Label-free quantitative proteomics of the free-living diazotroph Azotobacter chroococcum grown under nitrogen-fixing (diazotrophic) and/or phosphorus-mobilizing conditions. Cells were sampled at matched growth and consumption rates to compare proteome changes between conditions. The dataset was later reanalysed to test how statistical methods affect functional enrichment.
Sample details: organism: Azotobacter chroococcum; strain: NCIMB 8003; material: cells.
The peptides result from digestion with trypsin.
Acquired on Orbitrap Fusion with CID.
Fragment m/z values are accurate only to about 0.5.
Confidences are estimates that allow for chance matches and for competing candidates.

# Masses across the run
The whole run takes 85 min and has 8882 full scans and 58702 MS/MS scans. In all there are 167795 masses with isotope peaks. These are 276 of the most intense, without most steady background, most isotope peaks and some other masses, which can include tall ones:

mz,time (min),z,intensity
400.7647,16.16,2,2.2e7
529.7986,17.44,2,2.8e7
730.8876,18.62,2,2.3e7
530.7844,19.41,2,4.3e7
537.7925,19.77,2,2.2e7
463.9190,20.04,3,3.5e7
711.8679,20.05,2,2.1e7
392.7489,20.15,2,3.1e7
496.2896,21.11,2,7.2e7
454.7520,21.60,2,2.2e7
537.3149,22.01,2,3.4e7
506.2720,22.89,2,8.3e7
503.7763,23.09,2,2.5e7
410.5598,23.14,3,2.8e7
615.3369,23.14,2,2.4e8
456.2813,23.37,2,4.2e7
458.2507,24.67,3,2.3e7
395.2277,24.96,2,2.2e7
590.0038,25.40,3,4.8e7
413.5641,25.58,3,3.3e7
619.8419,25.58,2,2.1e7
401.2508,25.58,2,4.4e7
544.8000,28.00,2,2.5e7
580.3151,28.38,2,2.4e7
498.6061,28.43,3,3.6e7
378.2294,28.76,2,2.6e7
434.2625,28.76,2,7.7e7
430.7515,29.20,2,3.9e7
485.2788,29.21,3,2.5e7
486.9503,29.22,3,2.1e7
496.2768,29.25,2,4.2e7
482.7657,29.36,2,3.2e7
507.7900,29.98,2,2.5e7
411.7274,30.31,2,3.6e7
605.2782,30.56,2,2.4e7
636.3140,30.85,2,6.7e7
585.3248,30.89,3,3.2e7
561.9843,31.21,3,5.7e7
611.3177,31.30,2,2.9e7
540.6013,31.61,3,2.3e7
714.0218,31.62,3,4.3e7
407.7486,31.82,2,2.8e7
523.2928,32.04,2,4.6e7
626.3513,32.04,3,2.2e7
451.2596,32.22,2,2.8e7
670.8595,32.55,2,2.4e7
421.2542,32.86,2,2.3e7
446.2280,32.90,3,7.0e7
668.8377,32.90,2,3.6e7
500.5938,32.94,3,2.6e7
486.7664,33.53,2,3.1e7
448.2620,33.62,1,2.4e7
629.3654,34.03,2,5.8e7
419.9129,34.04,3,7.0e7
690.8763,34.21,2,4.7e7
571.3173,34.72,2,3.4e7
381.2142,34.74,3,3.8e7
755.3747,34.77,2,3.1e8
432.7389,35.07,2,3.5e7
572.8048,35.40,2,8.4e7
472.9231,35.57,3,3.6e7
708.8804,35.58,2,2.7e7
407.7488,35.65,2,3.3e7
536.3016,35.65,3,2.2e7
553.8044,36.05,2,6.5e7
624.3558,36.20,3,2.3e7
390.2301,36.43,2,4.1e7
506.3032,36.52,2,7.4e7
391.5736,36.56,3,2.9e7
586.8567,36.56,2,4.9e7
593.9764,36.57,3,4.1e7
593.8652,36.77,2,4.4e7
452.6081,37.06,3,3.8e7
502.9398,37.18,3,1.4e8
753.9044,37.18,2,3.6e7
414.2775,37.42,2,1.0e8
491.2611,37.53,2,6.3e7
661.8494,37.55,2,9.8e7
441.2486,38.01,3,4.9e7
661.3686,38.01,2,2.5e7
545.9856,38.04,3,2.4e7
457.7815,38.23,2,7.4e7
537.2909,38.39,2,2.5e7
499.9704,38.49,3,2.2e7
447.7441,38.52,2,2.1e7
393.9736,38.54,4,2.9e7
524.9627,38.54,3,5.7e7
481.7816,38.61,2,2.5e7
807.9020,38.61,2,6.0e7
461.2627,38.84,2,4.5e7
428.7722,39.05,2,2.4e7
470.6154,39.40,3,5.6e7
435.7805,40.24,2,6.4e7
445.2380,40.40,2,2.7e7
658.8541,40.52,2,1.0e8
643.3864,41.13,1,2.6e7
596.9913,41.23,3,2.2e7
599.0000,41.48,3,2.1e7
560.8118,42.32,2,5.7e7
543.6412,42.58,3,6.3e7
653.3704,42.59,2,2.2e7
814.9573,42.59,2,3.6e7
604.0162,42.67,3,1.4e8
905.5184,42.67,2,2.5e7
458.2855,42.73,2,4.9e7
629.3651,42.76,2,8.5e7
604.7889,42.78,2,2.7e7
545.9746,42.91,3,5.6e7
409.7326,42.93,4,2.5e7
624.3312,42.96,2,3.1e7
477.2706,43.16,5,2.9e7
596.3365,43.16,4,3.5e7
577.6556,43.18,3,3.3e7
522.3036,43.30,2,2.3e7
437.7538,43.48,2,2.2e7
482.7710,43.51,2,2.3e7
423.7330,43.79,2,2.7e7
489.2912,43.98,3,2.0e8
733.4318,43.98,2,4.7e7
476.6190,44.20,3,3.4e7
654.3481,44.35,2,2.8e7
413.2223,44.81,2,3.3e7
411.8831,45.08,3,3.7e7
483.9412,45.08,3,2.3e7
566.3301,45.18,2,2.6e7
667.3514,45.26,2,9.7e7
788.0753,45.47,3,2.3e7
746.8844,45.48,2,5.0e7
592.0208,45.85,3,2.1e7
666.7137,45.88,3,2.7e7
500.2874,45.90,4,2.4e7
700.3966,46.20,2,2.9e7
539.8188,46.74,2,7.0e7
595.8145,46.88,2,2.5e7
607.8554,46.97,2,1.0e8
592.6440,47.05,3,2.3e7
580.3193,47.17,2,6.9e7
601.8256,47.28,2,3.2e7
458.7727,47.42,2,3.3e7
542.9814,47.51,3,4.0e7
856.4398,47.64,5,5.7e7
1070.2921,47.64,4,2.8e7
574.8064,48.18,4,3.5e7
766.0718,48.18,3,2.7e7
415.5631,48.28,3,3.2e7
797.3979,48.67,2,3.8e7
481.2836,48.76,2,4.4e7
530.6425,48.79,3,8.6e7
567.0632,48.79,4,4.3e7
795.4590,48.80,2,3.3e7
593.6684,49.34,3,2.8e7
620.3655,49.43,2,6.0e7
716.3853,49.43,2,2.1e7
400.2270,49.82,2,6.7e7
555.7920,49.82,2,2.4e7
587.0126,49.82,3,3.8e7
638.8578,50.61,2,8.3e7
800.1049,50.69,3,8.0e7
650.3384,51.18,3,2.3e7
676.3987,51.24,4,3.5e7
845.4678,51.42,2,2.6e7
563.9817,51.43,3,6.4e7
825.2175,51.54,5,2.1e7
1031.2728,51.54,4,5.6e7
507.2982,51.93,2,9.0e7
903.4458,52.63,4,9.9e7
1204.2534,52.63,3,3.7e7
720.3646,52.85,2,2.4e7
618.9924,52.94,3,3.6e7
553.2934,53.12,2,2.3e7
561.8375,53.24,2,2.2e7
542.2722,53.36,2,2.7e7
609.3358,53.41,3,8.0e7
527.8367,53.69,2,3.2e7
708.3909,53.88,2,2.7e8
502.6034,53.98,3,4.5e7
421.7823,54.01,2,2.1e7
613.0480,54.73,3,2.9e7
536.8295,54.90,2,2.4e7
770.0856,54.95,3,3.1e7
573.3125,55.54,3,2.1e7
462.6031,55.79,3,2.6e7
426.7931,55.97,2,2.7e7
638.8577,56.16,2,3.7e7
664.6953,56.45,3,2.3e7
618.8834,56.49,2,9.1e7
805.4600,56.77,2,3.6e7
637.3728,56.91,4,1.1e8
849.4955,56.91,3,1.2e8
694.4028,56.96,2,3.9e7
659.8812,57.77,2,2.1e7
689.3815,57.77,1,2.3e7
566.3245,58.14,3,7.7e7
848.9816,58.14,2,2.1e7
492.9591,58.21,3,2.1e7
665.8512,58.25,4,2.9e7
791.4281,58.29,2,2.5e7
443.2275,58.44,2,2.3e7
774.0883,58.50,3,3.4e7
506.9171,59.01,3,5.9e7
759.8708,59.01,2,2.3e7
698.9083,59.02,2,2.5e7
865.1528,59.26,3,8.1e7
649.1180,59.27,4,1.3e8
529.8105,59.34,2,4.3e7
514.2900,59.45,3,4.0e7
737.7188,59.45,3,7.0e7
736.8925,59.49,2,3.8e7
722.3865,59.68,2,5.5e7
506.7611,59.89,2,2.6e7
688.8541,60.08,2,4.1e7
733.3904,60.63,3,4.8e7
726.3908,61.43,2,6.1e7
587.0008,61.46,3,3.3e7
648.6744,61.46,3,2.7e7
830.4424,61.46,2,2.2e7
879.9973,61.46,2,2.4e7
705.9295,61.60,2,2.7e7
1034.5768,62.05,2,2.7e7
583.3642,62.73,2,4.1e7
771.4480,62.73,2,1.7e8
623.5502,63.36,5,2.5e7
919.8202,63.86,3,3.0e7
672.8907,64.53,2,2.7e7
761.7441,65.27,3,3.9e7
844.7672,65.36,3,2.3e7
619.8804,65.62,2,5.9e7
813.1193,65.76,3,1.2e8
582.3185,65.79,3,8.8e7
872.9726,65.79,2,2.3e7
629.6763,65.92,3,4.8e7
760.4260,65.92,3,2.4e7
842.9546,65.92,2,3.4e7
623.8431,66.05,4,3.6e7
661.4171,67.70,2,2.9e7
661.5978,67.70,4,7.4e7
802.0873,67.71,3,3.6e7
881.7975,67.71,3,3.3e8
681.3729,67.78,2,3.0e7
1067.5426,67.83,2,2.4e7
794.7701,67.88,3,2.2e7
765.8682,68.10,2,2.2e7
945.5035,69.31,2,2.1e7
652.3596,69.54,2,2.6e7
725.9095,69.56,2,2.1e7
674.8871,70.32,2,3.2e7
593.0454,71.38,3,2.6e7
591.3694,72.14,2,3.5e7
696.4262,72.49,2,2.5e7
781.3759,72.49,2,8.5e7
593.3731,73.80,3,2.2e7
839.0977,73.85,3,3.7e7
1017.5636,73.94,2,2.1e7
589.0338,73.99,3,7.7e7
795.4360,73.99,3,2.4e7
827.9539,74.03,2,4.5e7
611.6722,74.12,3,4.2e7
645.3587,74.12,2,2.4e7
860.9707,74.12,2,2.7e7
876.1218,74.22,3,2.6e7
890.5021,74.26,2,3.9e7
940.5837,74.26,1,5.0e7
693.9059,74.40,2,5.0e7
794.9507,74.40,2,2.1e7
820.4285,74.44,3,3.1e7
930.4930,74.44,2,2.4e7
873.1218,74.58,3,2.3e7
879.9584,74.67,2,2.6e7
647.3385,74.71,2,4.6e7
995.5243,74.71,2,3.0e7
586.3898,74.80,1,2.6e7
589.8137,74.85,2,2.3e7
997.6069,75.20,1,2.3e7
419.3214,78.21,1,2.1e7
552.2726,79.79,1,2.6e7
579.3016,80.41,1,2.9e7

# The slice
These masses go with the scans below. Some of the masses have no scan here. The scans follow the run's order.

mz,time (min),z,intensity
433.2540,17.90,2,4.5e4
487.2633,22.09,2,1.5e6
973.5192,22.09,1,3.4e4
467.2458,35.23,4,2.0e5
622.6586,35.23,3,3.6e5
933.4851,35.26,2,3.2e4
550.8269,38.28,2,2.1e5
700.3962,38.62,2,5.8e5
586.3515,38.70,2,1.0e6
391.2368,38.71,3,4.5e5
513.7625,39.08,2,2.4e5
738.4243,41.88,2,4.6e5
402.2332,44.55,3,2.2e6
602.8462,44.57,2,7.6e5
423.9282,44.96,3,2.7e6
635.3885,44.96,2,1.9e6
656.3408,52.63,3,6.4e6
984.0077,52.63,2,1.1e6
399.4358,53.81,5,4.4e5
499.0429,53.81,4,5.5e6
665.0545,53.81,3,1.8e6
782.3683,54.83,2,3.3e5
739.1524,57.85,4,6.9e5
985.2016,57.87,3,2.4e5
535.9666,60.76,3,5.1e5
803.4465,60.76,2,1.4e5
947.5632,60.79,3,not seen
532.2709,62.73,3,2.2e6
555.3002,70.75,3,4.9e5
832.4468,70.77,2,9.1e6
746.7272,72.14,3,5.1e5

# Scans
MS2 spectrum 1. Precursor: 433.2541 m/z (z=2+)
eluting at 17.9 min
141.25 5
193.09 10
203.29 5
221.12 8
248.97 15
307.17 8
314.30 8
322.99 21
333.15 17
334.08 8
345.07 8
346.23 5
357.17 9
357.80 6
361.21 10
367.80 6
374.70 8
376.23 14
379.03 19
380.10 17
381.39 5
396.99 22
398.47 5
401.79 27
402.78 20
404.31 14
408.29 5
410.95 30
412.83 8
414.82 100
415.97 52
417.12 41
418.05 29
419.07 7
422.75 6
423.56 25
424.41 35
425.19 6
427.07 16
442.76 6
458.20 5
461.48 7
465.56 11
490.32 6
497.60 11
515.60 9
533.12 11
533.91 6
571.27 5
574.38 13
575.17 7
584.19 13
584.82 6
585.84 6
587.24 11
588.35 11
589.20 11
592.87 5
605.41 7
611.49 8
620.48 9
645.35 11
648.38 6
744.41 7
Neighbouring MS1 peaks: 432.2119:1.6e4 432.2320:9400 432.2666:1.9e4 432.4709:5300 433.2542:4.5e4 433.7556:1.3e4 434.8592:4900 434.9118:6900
Call: unassigned

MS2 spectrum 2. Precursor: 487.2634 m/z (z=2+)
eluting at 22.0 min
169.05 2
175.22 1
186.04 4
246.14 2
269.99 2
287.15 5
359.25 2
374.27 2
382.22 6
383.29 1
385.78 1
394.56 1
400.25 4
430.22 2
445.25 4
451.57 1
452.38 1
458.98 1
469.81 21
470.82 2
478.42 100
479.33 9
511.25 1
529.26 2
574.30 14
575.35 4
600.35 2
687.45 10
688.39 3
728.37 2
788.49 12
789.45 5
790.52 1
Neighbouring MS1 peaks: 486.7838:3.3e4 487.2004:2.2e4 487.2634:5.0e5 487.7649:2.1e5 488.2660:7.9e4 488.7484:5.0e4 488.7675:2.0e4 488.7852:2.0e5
Call: GQTIEAQAR [99%]
Labelled peaks: b2 at 186.04, y2 at 246.14, b3 at 287.15, y3 at 374.27, b4-18 at 382.22, b4 at 400.25, y4 at 445.25, precursor-18^2 at 478.42, b5 at 529.26, y5 at 574.30, y5 iso1 at 575.35, b6 at 600.35, y6 at 687.45, y6 iso1 at 688.39, b7 at 728.37, y7 at 788.49, y7 iso1 at 789.45

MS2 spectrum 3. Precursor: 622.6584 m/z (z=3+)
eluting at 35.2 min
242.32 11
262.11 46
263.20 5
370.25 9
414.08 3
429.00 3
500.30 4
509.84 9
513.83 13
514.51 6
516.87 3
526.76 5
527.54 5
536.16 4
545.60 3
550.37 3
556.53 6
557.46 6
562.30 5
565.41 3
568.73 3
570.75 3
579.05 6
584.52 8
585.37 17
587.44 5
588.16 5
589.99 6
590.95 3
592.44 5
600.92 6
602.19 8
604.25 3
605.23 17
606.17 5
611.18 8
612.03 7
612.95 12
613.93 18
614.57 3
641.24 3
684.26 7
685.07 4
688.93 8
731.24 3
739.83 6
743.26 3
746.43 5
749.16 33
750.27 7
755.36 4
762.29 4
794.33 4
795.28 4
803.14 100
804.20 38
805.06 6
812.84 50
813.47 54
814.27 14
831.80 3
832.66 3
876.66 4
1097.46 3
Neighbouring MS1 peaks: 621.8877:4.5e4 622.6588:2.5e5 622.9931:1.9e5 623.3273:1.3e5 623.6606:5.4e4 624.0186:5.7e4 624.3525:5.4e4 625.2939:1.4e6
Call: LKQESLDRYQDLDSR [99%]
Labelled peaks: b2 at 242.32, y2 at 262.11, b3 at 370.25, y8^2 at 526.76, y14^3 at 585.37, y5 at 605.23, y5 iso1 at 606.17, y11^2 at 684.26, b11^2 at 688.93, y12^2 at 749.16, b13^2 at 803.14, y13^2 at 812.84

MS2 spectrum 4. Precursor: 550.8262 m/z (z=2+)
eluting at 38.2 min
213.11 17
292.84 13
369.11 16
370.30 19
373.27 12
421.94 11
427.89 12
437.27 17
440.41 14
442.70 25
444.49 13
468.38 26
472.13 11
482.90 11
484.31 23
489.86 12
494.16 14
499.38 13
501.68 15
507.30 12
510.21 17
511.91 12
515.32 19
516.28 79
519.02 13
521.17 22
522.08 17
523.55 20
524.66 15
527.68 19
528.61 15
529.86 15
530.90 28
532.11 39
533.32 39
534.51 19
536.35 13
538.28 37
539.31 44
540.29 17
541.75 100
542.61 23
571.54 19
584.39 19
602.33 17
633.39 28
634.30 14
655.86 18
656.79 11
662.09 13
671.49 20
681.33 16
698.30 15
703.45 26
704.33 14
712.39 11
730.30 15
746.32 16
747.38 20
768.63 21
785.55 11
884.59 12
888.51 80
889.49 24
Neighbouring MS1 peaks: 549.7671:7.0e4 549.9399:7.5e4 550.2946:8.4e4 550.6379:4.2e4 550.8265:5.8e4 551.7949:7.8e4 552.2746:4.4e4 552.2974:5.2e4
Call: LVAALTEQAGK [99%]
Labelled peaks: b2 at 213.11, b5 at 468.38, y5 at 532.11, precursor-18^2 at 541.75, y6 at 633.39, y6 iso1 at 634.30, y7 at 746.32, y9 at 888.51, y9 iso1 at 889.49

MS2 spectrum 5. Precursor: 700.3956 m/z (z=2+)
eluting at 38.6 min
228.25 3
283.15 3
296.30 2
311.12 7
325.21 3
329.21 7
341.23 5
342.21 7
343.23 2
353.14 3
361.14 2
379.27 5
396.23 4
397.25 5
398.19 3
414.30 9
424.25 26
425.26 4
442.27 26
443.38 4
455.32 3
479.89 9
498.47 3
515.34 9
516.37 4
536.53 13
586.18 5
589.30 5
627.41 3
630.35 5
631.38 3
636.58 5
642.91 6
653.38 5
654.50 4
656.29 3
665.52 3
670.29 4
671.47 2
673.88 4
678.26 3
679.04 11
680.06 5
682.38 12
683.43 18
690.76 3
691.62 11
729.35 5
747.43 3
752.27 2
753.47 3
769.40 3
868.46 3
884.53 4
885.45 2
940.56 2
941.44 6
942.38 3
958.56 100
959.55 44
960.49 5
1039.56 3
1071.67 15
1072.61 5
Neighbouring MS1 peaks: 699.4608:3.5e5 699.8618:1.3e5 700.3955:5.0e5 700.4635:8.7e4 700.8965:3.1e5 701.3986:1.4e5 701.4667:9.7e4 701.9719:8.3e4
Call: AGVTLGDGVRLDAR [85%] or another sequence or form [15%]
Labelled peaks: b4-18 at 311.12, b4 at 329.21, y3 at 361.14, a5 at 414.30, b5-18 at 424.25, b5-18 iso1 at 425.26, b5 at 442.27, b5 iso1 at 443.38, y9^2 at 479.89, y10^2 at 536.53, y5 at 630.35, b8-18 at 653.38, precursor-18^2 at 691.62, y8-17 at 884.53, y8-17 iso1 at 885.45, y9-18 at 940.56, y9 at 958.56, y9 iso1 at 959.55, b11 at 1039.56, y10 at 1071.67, y10 iso1 at 1072.61

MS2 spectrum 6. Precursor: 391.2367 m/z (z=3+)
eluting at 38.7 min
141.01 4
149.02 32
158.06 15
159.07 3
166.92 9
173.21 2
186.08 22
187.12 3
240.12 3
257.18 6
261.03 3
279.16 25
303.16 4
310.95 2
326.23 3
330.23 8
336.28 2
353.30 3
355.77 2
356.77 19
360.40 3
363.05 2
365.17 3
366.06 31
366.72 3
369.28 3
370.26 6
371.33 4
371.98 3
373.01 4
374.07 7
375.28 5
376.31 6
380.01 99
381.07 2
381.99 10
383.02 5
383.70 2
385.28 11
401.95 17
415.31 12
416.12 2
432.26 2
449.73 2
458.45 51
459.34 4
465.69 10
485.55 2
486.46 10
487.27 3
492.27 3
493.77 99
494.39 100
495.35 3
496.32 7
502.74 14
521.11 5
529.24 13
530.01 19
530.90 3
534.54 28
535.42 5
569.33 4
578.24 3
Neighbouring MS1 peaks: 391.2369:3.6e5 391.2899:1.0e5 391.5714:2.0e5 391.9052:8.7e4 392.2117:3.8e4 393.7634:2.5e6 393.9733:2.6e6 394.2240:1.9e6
Call: NAALSGLIERK [99%]
Labelled peaks: a2 at 158.06, b2 at 186.08, b3 at 257.18, y2 at 303.16, b4 at 370.26, precursor-18^3 at 385.28, y7^2 at 401.95, y3-17 at 415.31, y3-17 iso1 at 416.12, y3 at 432.26, y8^2 at 458.45, y9^2 at 493.77, y10^2 at 529.24

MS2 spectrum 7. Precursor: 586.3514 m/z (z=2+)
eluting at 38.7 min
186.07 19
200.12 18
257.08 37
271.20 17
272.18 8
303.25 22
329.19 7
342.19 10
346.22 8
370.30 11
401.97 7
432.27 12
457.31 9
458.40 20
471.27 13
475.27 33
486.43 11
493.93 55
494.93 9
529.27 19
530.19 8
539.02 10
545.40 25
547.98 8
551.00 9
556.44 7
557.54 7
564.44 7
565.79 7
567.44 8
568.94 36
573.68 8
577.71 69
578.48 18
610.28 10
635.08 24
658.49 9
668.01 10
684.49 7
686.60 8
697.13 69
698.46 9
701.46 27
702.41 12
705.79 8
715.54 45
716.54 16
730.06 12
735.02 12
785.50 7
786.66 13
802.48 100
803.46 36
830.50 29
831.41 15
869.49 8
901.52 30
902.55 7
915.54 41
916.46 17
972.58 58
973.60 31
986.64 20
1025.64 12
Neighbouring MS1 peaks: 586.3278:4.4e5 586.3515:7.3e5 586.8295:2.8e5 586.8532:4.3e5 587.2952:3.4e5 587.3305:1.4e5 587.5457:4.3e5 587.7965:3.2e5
The same neutral mass as scan 6, in a different charge state and at about the same time. Shared peaks include that scan's b3, b4, y2, y3, y7^2, y8^2, y9^2 and y10^2.
Call: NAALSGLIERK [99%]
Labelled peaks: b2 at 186.07, b3 at 257.08, y2 at 303.25, a4 at 342.19, b4 at 370.30, y7^2 at 401.97, y3 at 432.27, b5 at 457.31, y8^2 at 458.40, y9^2 at 493.93, y10^2 at 529.27, y4 at 545.40, precursor-18^2 at 577.71, b7-17 at 610.28, y5 at 658.49, y6-17 at 698.46, y6 at 715.54, y6 iso1 at 716.54, y7-17 at 785.50, y7 at 802.48, y7 iso1 at 803.46, b9 at 869.49, y8 at 915.54, y8 iso1 at 916.46, y9 at 986.64, b10 at 1025.64

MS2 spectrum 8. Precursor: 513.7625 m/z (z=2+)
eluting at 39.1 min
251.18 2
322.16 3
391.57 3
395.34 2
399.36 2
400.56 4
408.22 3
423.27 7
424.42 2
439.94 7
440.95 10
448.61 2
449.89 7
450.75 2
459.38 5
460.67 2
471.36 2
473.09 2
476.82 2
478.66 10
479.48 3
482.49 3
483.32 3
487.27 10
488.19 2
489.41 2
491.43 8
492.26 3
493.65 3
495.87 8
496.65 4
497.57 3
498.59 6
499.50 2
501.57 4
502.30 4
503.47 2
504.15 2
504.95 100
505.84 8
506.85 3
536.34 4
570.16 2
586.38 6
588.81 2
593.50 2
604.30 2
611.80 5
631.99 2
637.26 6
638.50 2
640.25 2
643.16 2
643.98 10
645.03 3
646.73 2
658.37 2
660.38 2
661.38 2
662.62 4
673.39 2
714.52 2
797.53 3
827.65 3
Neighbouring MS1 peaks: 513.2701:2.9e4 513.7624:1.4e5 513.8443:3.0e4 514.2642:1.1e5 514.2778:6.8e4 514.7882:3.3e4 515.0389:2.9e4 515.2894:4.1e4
Call: AGTC[Carbamidomethyl]TLTFR [99%]
Labelled peaks: y2 at 322.16, y3 at 423.27, y3 iso1 at 424.42, y7-18^2 at 440.95, y8^2 at 478.66, precursor-18^2 at 504.95, y4 at 536.34, b6-18 at 586.38, b6 at 604.30, y6 at 797.53

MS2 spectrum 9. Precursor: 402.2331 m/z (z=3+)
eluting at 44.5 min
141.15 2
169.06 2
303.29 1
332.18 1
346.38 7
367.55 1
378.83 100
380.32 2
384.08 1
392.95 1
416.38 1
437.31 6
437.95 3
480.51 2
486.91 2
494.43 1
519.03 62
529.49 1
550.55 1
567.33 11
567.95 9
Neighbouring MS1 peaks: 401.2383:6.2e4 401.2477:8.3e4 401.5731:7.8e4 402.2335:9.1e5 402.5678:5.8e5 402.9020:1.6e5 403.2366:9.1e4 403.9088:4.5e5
Call: APYDASALLKR [99%]
Labelled peaks: b2 at 169.06, y9^3 at 346.38, y10^3 at 378.83, y8^2 at 437.31, y9^2 at 519.03, y10^2 at 567.33

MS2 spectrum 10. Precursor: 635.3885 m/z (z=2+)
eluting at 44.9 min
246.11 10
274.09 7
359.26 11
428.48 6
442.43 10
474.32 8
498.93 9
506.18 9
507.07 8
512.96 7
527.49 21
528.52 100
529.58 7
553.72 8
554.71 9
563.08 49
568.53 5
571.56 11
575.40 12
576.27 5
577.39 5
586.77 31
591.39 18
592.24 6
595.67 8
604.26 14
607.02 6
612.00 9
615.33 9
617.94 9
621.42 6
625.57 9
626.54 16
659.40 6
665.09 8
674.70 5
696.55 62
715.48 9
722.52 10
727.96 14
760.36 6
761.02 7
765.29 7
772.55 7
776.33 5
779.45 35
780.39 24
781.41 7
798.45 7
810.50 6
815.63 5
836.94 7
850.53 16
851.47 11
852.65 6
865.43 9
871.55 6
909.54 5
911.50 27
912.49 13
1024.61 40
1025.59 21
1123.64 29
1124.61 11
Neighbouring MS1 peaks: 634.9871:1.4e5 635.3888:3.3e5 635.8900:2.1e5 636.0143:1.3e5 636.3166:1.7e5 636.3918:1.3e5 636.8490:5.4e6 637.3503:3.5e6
Call: VDAERNLLLVK [85%] or KVNLEVDLLAR [10%]
The evidence is split between these peptides.
Labelled peaks, taking the likeliest candidate: y2 at 246.11, y3 at 359.26, y7^2 at 428.48, y9^2 at 528.52, precursor-18^2 at 626.54, b7 at 798.45, b8 at 911.50, b8 iso1 at 912.49, b9 at 1024.61, b9 iso1 at 1025.59, b10 at 1123.64, b10 iso1 at 1124.61

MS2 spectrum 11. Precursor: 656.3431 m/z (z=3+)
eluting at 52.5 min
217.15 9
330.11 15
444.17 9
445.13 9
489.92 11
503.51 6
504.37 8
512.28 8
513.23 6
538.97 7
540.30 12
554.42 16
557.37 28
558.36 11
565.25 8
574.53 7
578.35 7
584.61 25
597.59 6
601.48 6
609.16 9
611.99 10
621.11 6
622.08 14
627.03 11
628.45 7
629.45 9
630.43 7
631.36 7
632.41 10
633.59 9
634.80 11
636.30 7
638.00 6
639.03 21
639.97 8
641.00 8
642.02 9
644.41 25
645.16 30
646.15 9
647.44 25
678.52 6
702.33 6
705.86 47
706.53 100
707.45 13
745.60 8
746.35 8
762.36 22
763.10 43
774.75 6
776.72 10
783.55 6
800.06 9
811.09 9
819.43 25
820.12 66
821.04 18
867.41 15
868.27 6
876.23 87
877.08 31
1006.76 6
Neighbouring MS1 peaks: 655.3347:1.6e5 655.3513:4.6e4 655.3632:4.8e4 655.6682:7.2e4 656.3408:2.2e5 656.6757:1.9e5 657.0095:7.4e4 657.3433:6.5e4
Call: SELNLSTDEARVSYGIGR [99%]
Labelled peaks: b2 at 217.15, b3 at 330.11, b4 at 444.17, y9^2 at 489.92, b5-17 at 540.30, y10^2 at 554.42, b5 at 557.37, b5 iso1 at 558.36, y5 at 565.25, y16^3 at 584.61, b11^2 at 609.16, y11^2 at 611.99, b6 at 644.41, y13^2 at 705.86, b7 at 745.60, y14^2 at 762.36, b14^2 at 783.55, y15^2 at 819.43, y16^2 at 876.23

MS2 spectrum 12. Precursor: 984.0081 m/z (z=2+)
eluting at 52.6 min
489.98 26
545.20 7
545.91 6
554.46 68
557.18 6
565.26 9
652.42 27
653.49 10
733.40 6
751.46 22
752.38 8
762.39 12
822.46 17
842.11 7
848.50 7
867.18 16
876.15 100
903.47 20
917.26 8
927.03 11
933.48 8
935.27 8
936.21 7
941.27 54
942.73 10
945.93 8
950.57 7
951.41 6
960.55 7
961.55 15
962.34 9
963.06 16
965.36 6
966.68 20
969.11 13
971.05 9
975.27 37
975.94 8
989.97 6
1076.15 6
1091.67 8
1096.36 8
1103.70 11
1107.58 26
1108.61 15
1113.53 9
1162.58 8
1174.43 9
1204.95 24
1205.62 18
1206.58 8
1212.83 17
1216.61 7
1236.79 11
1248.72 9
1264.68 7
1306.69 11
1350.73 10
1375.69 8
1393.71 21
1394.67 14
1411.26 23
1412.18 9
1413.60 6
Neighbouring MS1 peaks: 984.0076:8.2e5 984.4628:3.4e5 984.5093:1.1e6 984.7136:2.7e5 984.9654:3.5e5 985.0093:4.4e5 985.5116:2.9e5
The same neutral mass as scan 11, at another charge and at about the same time. Shared peaks include scan 11's b5, y5, y9^2, y10^2, y14^2 and y16^2.
Call: SELNLSTDEARVSYGIGR [90%]
Labelled peaks: y9^2 at 489.98, y10^2 at 554.46, b5 at 557.18, y5 at 565.26, y6 at 652.42, y6 iso1 at 653.49, y7-18 at 733.40, y7 at 751.46, y7 iso1 at 752.38, y14^2 at 762.39, y16^2 at 876.15, y9-18 at 960.55, y9-17 or a9 at 961.55, precursor-18^2 at 975.27, y10 at 1107.58, y10 iso1 at 1108.61, y11-17 at 1205.62, y11-17 iso1 at 1206.58, b11 at 1216.61, y12-17 at 1306.69, y13-17 at 1393.71, y13-17 iso1 at 1394.67

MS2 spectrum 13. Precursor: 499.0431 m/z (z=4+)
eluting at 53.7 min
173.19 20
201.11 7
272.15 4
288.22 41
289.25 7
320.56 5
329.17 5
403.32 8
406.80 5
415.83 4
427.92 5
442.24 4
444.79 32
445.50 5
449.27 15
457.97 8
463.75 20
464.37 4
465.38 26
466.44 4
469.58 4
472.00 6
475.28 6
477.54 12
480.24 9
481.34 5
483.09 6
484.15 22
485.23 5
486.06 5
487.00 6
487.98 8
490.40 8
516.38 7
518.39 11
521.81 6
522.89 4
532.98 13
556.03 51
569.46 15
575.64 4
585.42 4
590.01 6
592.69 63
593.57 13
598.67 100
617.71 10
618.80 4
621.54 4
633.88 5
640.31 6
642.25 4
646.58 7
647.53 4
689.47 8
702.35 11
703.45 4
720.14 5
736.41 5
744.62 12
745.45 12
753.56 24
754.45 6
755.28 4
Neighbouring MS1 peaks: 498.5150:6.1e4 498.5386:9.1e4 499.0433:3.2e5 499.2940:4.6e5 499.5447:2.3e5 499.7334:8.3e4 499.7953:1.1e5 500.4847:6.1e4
Call: SLQLIKEHDVKWIDLR [99%]
Labelled peaks: a2 at 173.19, b2 at 201.11, y2 at 288.22, b3 at 329.17, y3 at 403.32, b4 at 442.24, y7^2 at 465.38, y4 at 516.38, b9^2 at 532.98, y13^3 at 556.03, b14^3 at 569.46, y14^3 at 598.67, y5 at 702.35, y5 iso1 at 703.45

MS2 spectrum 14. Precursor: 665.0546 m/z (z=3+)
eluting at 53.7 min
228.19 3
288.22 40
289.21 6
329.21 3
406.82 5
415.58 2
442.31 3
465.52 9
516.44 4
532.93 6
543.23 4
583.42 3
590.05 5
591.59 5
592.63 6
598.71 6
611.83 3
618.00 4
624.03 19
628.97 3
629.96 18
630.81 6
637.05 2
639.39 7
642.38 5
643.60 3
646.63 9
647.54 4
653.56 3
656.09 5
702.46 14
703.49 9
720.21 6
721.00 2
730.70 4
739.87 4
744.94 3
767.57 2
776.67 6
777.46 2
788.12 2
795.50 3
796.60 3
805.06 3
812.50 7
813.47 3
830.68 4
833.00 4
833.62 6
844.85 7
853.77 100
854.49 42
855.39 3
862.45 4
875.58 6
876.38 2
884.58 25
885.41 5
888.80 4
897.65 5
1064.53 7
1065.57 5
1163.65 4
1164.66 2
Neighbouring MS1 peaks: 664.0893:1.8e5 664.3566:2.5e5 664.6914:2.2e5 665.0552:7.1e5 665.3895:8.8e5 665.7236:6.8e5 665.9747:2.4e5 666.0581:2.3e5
The same neutral mass as scan 13, at another charge and at about the same time. Shared peaks include scan 13's b3, b4, b9^2, y2, y4, y5 and y7^2.
Call: SLQLIKEHDVKWIDLR [99%]
Labelled peaks: y2 at 288.22, b3 at 329.21, b4 at 442.31, y7^2 at 465.52, y4 at 516.44, b9^2 at 532.93, b11^2 at 646.63, y10^2 at 656.09, y5 at 702.46, y12^2 at 776.67, b7-17 at 795.50, y13^2 at 833.00, b14^2 at 853.77, b9 at 1064.53, b9 iso1 at 1065.57

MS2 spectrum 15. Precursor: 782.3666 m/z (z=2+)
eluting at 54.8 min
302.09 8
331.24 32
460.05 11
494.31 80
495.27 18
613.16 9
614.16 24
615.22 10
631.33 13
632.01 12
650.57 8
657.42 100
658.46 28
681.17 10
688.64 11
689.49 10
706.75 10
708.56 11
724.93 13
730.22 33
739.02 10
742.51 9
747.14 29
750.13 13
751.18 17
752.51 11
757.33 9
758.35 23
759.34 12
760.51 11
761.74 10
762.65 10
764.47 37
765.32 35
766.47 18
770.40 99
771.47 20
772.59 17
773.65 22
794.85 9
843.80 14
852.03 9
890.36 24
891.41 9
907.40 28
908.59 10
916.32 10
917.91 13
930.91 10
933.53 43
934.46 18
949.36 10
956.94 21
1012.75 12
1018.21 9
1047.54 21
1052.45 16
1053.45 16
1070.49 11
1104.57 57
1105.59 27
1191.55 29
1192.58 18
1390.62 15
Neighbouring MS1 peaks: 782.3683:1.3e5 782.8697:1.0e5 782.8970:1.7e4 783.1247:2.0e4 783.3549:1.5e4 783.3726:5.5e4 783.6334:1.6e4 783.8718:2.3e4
Call: ADDASGNYLYYGVR [99%]
Labelled peaks: b3 at 302.09, y3 at 331.24, b5 at 460.05, y4 at 494.31, y4 iso1 at 495.27, b7-18 at 613.16, b7-17 at 614.16, b7-17 iso1 at 615.22, b7 at 631.33, y11^2 at 632.01, y5 at 657.42, y5 iso1 at 658.46, y13^2 at 747.14, y6-18 at 752.51, y6 at 770.40, y6 iso1 at 771.47, precursor-18^2 at 773.65, b9-17 at 890.36, b9-17 iso1 at 891.41, b9 at 907.40, b9 iso1 at 908.59, y7 at 933.53, y7 iso1 at 934.46, y8 at 1047.54, b10-18 at 1052.45, b10-17 at 1053.45, b10 at 1070.49, y9 at 1104.57, y9 iso1 at 1105.59, y10 at 1191.55, y10 iso1 at 1192.58

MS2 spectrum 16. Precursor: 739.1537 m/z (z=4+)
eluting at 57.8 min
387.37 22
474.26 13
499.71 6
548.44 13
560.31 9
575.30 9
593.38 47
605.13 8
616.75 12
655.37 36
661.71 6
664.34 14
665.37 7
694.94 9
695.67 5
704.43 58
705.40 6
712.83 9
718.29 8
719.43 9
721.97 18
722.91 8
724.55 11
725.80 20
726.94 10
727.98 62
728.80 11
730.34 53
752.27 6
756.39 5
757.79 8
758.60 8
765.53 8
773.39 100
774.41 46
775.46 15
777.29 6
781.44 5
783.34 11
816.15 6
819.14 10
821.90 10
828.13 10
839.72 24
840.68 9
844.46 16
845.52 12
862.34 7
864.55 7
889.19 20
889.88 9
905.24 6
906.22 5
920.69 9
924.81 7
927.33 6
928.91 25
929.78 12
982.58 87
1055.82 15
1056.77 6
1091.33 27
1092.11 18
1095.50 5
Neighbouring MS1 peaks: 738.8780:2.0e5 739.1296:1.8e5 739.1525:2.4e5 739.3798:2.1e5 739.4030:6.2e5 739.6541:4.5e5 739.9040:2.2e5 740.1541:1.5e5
Call: VRGGATVKPVEAGNIDLVADFAPTTGQGGR [90%]
Labelled peaks: y8^2 at 387.37, y5 at 474.26, b17^3 at 560.31, y6 at 575.30, b18^3 at 593.38, b20^3 at 655.37, y14^2 at 695.67, b21^3 at 704.43, b15^2 at 725.80, b22^3 at 727.98, y8-17 at 756.39, y8 at 773.39, y8 iso1 at 774.41, b16^2 at 783.34, b17^2 at 839.72, y9 at 844.46, y26^3 at 862.34, b18^2 at 889.19, b19^2 at 924.81, b21^2 at 1055.82, b22^2 at 1091.33

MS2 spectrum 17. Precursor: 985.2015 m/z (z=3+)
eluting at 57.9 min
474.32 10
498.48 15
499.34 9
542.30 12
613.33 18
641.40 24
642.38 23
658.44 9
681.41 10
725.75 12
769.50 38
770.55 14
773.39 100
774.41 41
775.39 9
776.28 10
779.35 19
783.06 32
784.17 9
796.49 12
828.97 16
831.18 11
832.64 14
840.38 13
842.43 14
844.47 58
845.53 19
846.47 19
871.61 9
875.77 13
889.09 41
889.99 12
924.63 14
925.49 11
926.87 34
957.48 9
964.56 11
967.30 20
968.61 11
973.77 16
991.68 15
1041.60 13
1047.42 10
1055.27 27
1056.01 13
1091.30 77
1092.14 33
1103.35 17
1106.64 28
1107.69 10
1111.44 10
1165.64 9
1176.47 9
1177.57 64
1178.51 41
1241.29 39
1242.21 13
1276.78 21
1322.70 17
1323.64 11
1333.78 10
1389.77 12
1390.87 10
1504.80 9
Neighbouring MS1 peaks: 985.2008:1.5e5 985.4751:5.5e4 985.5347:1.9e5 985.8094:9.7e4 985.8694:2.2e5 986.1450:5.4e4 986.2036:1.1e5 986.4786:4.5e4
The same neutral mass as scan 16, at another charge and at about the same time. Shared peaks include that scan's b15^2, b16^2, b18^2, b19^2, b22^2, y5, y8 and y9.
Call: VRGGATVKPVEAGNIDLVADFAPTTGQGGR [90%]
Labelled peaks: y5 at 474.32, b6 at 542.30, b7 at 641.40, b15^2 at 725.75, b8 at 769.50, b8 iso1 at 770.55, y8 at 773.39, y8 iso1 at 774.41, b16^2 at 783.06, y9 at 844.47, y9 iso1 at 845.53, b18^2 at 889.09, b19^2 at 924.63, b22^2 at 1091.30, y11 at 1106.64, y11 iso1 at 1107.69, b12 at 1165.64, y12 at 1177.57, y12 iso1 at 1178.51, y13 at 1276.78, y14 at 1389.77, y14 iso1 at 1390.87, y15 at 1504.80

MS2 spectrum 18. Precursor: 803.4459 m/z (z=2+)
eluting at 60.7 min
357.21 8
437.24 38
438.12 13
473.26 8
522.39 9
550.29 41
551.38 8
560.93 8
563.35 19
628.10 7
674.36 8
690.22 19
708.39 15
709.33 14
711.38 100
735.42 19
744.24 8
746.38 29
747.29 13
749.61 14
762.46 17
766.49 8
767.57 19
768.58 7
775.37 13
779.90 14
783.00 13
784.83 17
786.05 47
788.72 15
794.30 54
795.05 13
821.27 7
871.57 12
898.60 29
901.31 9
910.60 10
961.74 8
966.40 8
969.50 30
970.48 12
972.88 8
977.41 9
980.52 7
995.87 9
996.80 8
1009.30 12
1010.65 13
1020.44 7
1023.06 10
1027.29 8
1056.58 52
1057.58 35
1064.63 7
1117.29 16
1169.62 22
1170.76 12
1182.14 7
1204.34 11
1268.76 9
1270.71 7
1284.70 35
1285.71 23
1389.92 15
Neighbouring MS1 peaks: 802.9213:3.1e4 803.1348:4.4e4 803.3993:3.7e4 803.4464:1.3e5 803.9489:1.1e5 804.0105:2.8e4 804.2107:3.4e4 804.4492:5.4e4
Call: IAHDISAYSFVALAK [99%]
Labelled peaks: b4 at 437.24, b4 iso1 at 438.12, a5 at 522.39, b5 at 550.29, b5 iso1 at 551.38, b7 at 708.39, y13^2 at 711.38, y7 at 735.42, precursor-18^2 at 794.30, b8 at 871.57, y8 at 898.60, y9 at 969.50, y9 iso1 at 970.48, y10 at 1056.58, y10 iso1 at 1057.58, y11 at 1169.62, y11 iso1 at 1170.76, y12 at 1284.70, y12 iso1 at 1285.71

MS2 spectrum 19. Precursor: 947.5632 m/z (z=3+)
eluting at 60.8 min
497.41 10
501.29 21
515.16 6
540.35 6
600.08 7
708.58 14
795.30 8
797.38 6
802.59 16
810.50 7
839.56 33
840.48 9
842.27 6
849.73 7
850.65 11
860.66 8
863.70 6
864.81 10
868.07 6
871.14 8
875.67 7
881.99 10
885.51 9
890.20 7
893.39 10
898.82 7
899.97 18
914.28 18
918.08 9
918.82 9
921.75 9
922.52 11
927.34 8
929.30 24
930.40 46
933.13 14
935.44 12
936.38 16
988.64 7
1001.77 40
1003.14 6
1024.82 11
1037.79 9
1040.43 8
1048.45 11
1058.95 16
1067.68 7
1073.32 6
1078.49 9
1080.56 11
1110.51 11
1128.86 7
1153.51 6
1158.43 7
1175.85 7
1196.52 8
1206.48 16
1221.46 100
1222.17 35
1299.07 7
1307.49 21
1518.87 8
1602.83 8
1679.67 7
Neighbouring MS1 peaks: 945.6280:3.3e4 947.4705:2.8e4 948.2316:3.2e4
Call: unassigned

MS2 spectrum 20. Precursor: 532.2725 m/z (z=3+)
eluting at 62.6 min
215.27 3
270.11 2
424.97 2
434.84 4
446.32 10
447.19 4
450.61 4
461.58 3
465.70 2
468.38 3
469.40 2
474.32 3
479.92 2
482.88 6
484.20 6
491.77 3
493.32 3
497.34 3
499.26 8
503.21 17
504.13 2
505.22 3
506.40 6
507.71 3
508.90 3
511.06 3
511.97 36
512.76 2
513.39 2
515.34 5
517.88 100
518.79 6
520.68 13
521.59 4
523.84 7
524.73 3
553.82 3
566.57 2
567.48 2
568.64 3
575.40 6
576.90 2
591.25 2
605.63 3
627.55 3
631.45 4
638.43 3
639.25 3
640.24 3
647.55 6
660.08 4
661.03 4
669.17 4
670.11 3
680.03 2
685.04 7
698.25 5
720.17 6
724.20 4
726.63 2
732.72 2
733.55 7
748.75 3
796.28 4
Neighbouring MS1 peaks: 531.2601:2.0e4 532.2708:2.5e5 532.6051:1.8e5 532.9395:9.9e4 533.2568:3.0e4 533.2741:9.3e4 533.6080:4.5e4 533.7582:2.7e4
Call: none found

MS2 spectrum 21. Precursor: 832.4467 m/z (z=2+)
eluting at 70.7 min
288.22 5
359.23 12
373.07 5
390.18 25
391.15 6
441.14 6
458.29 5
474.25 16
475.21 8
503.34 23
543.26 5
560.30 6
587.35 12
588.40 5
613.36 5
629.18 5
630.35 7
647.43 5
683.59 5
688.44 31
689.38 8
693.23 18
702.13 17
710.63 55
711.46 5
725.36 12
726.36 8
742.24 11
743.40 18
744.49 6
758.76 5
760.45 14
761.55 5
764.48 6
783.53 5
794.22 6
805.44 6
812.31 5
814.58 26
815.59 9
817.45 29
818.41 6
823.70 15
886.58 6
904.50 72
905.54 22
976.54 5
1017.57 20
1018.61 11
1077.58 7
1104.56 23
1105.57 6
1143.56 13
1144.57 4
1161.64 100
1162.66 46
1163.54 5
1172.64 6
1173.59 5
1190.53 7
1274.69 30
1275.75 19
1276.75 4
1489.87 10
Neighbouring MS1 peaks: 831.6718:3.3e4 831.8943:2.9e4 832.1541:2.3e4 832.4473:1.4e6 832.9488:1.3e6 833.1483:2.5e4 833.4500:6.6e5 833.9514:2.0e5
Call: FNQIGSLSETLDAIR [99%]
Labelled peaks: y2 at 288.22, y3 at 359.23, b3-17 at 373.07, b3 at 390.18, b3 iso1 at 391.15, y4 at 474.25, b4 at 503.34, b5-17 at 543.26, b5 at 560.30, y5 at 587.35, y5 iso1 at 588.40, b6-17 at 630.35, b6 at 647.43, y6 at 688.44, y6 iso1 at 689.38, y13^2 at 702.13, b7-17 at 743.40, b7-17 iso1 at 744.49, b7 at 760.45, b7 iso1 at 761.55, y7 at 817.45, y7 iso1 at 818.41, precursor-18^2 at 823.70, y8-18 at 886.58, y8 at 904.50, y8 iso1 at 905.54, b9 at 976.54, y9 at 1017.57, y9 iso1 at 1018.61, b10 at 1077.58, y10 at 1104.56, y10 iso1 at 1105.57, y11-18 at 1143.56, y11 at 1161.64, y11 iso1 at 1162.66, b11-18 at 1172.64, b11 at 1190.53, y12 at 1274.69, y12 iso1 at 1275.75, b14 at 1489.87

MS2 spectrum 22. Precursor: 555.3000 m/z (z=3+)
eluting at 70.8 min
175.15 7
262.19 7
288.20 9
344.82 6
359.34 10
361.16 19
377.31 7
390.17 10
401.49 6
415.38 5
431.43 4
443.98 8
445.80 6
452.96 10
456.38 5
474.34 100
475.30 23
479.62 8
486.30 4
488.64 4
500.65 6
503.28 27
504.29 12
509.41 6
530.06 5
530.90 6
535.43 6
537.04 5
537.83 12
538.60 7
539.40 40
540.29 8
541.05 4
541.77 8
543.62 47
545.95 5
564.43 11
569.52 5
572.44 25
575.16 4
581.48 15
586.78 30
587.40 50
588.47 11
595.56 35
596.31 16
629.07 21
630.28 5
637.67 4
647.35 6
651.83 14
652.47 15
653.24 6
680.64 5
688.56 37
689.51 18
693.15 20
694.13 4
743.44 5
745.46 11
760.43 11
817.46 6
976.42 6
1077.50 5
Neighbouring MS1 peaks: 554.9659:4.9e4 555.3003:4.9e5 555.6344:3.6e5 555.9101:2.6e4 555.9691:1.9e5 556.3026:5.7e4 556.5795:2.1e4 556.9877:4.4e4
Same neutral mass as scan 21, at another charge and at about the same time. Recurring here: scan 21's b9, b10, y2, y3, y4, y5, y6 and y7.
Call: FNQIGSLSETLDAIR [99%]
Labelled peaks: y1 at 175.15, b2 at 262.19, y2 at 288.20, y6^2 at 344.82, y3 at 359.34, b3 at 390.17, b8-18^2 at 415.38, y8-18^2 at 443.98, y8^2 at 452.96, y4-18 at 456.38, y4 at 474.34, y4 iso1 at 475.30, b4-17 at 486.30, b4 at 503.28, b4 iso1 at 504.29, y9^2 at 509.41, b10^2 at 539.40, y11-18^2 at 572.44, y11^2 at 581.48, b11-18^2 at 586.78, y5 at 587.40, y5 iso1 at 588.47, b11^2 at 595.56, y12-18^2 at 629.07, b6 at 647.35, y6 at 688.56, y6 iso1 at 689.51, y13-18^2 at 693.15, b7-17 at 743.44, b14^2 at 745.46, b7 at 760.43, y7 at 817.46, b9 at 976.42, b10 at 1077.50

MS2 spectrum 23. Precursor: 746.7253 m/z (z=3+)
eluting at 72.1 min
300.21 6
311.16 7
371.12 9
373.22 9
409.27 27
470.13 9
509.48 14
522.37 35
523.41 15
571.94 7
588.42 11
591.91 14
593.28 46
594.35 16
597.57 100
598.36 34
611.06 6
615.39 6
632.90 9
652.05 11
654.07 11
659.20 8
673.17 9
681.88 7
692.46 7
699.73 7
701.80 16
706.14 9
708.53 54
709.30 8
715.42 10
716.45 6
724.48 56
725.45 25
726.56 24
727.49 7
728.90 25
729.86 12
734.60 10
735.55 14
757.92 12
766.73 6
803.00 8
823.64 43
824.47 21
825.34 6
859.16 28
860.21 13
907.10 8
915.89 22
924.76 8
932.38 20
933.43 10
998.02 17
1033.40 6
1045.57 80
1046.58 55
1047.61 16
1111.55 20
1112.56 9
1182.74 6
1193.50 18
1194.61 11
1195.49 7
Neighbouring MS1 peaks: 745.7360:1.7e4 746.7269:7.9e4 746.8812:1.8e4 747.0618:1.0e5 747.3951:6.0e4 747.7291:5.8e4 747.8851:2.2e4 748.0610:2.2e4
Call: FGGVAHSLYIPSDAVMAIYAR [99%]
Labelled peaks: y3 at 409.27, y4 at 522.37, b11^2 at 571.94, y5 at 593.28, y5 iso1 at 594.35, y11^2 at 597.57, b12^2 at 615.39, y12^2 at 654.07, b14^2 at 708.53, y6 at 724.48, y6 iso1 at 725.45, y13^2 at 735.55, b15^2 at 757.92, b16^2 or y7 at 823.64, b17^2 at 859.16, b18^2 at 915.89, b9 at 932.38, b9 iso1 at 933.43, b10 at 1045.57, b10 iso1 at 1046.58, y11 at 1193.50, y11 iso1 at 1194.61

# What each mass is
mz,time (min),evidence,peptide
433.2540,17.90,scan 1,unknown
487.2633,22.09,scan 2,GQTIEAQAR
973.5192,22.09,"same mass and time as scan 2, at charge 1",GQTIEAQAR
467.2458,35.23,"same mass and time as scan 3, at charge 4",LKQESLDRYQDLDSR
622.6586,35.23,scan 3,LKQESLDRYQDLDSR
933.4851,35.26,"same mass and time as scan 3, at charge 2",LKQESLDRYQDLDSR
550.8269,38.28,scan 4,LVAALTEQAGK
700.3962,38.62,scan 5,AGVTLGDGVRLDAR
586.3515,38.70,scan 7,NAALSGLIERK
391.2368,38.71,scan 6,NAALSGLIERK
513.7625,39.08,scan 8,AGTC[Carbamidomethyl]TLTFR
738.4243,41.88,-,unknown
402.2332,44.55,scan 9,APYDASALLKR
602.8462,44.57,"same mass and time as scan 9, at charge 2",APYDASALLKR
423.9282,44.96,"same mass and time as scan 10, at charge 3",VDAERNLLLVK
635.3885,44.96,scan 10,VDAERNLLLVK
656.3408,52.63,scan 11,SELNLSTDEARVSYGIGR
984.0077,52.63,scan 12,SELNLSTDEARVSYGIGR
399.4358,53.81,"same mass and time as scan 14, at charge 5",SLQLIKEHDVKWIDLR
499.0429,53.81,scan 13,SLQLIKEHDVKWIDLR
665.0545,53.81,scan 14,SLQLIKEHDVKWIDLR
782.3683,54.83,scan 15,ADDASGNYLYYGVR
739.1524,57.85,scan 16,VRGGATVKPVEAGNIDLVADFAPTTGQGGR
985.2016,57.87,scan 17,VRGGATVKPVEAGNIDLVADFAPTTGQGGR
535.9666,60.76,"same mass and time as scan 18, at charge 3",IAHDISAYSFVALAK
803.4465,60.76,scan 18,IAHDISAYSFVALAK
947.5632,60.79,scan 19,unknown
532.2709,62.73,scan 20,unknown
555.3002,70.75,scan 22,FNQIGSLSETLDAIR
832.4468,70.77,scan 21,FNQIGSLSETLDAIR
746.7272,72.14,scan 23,FGGVAHSLYIPSDAVMAIYAR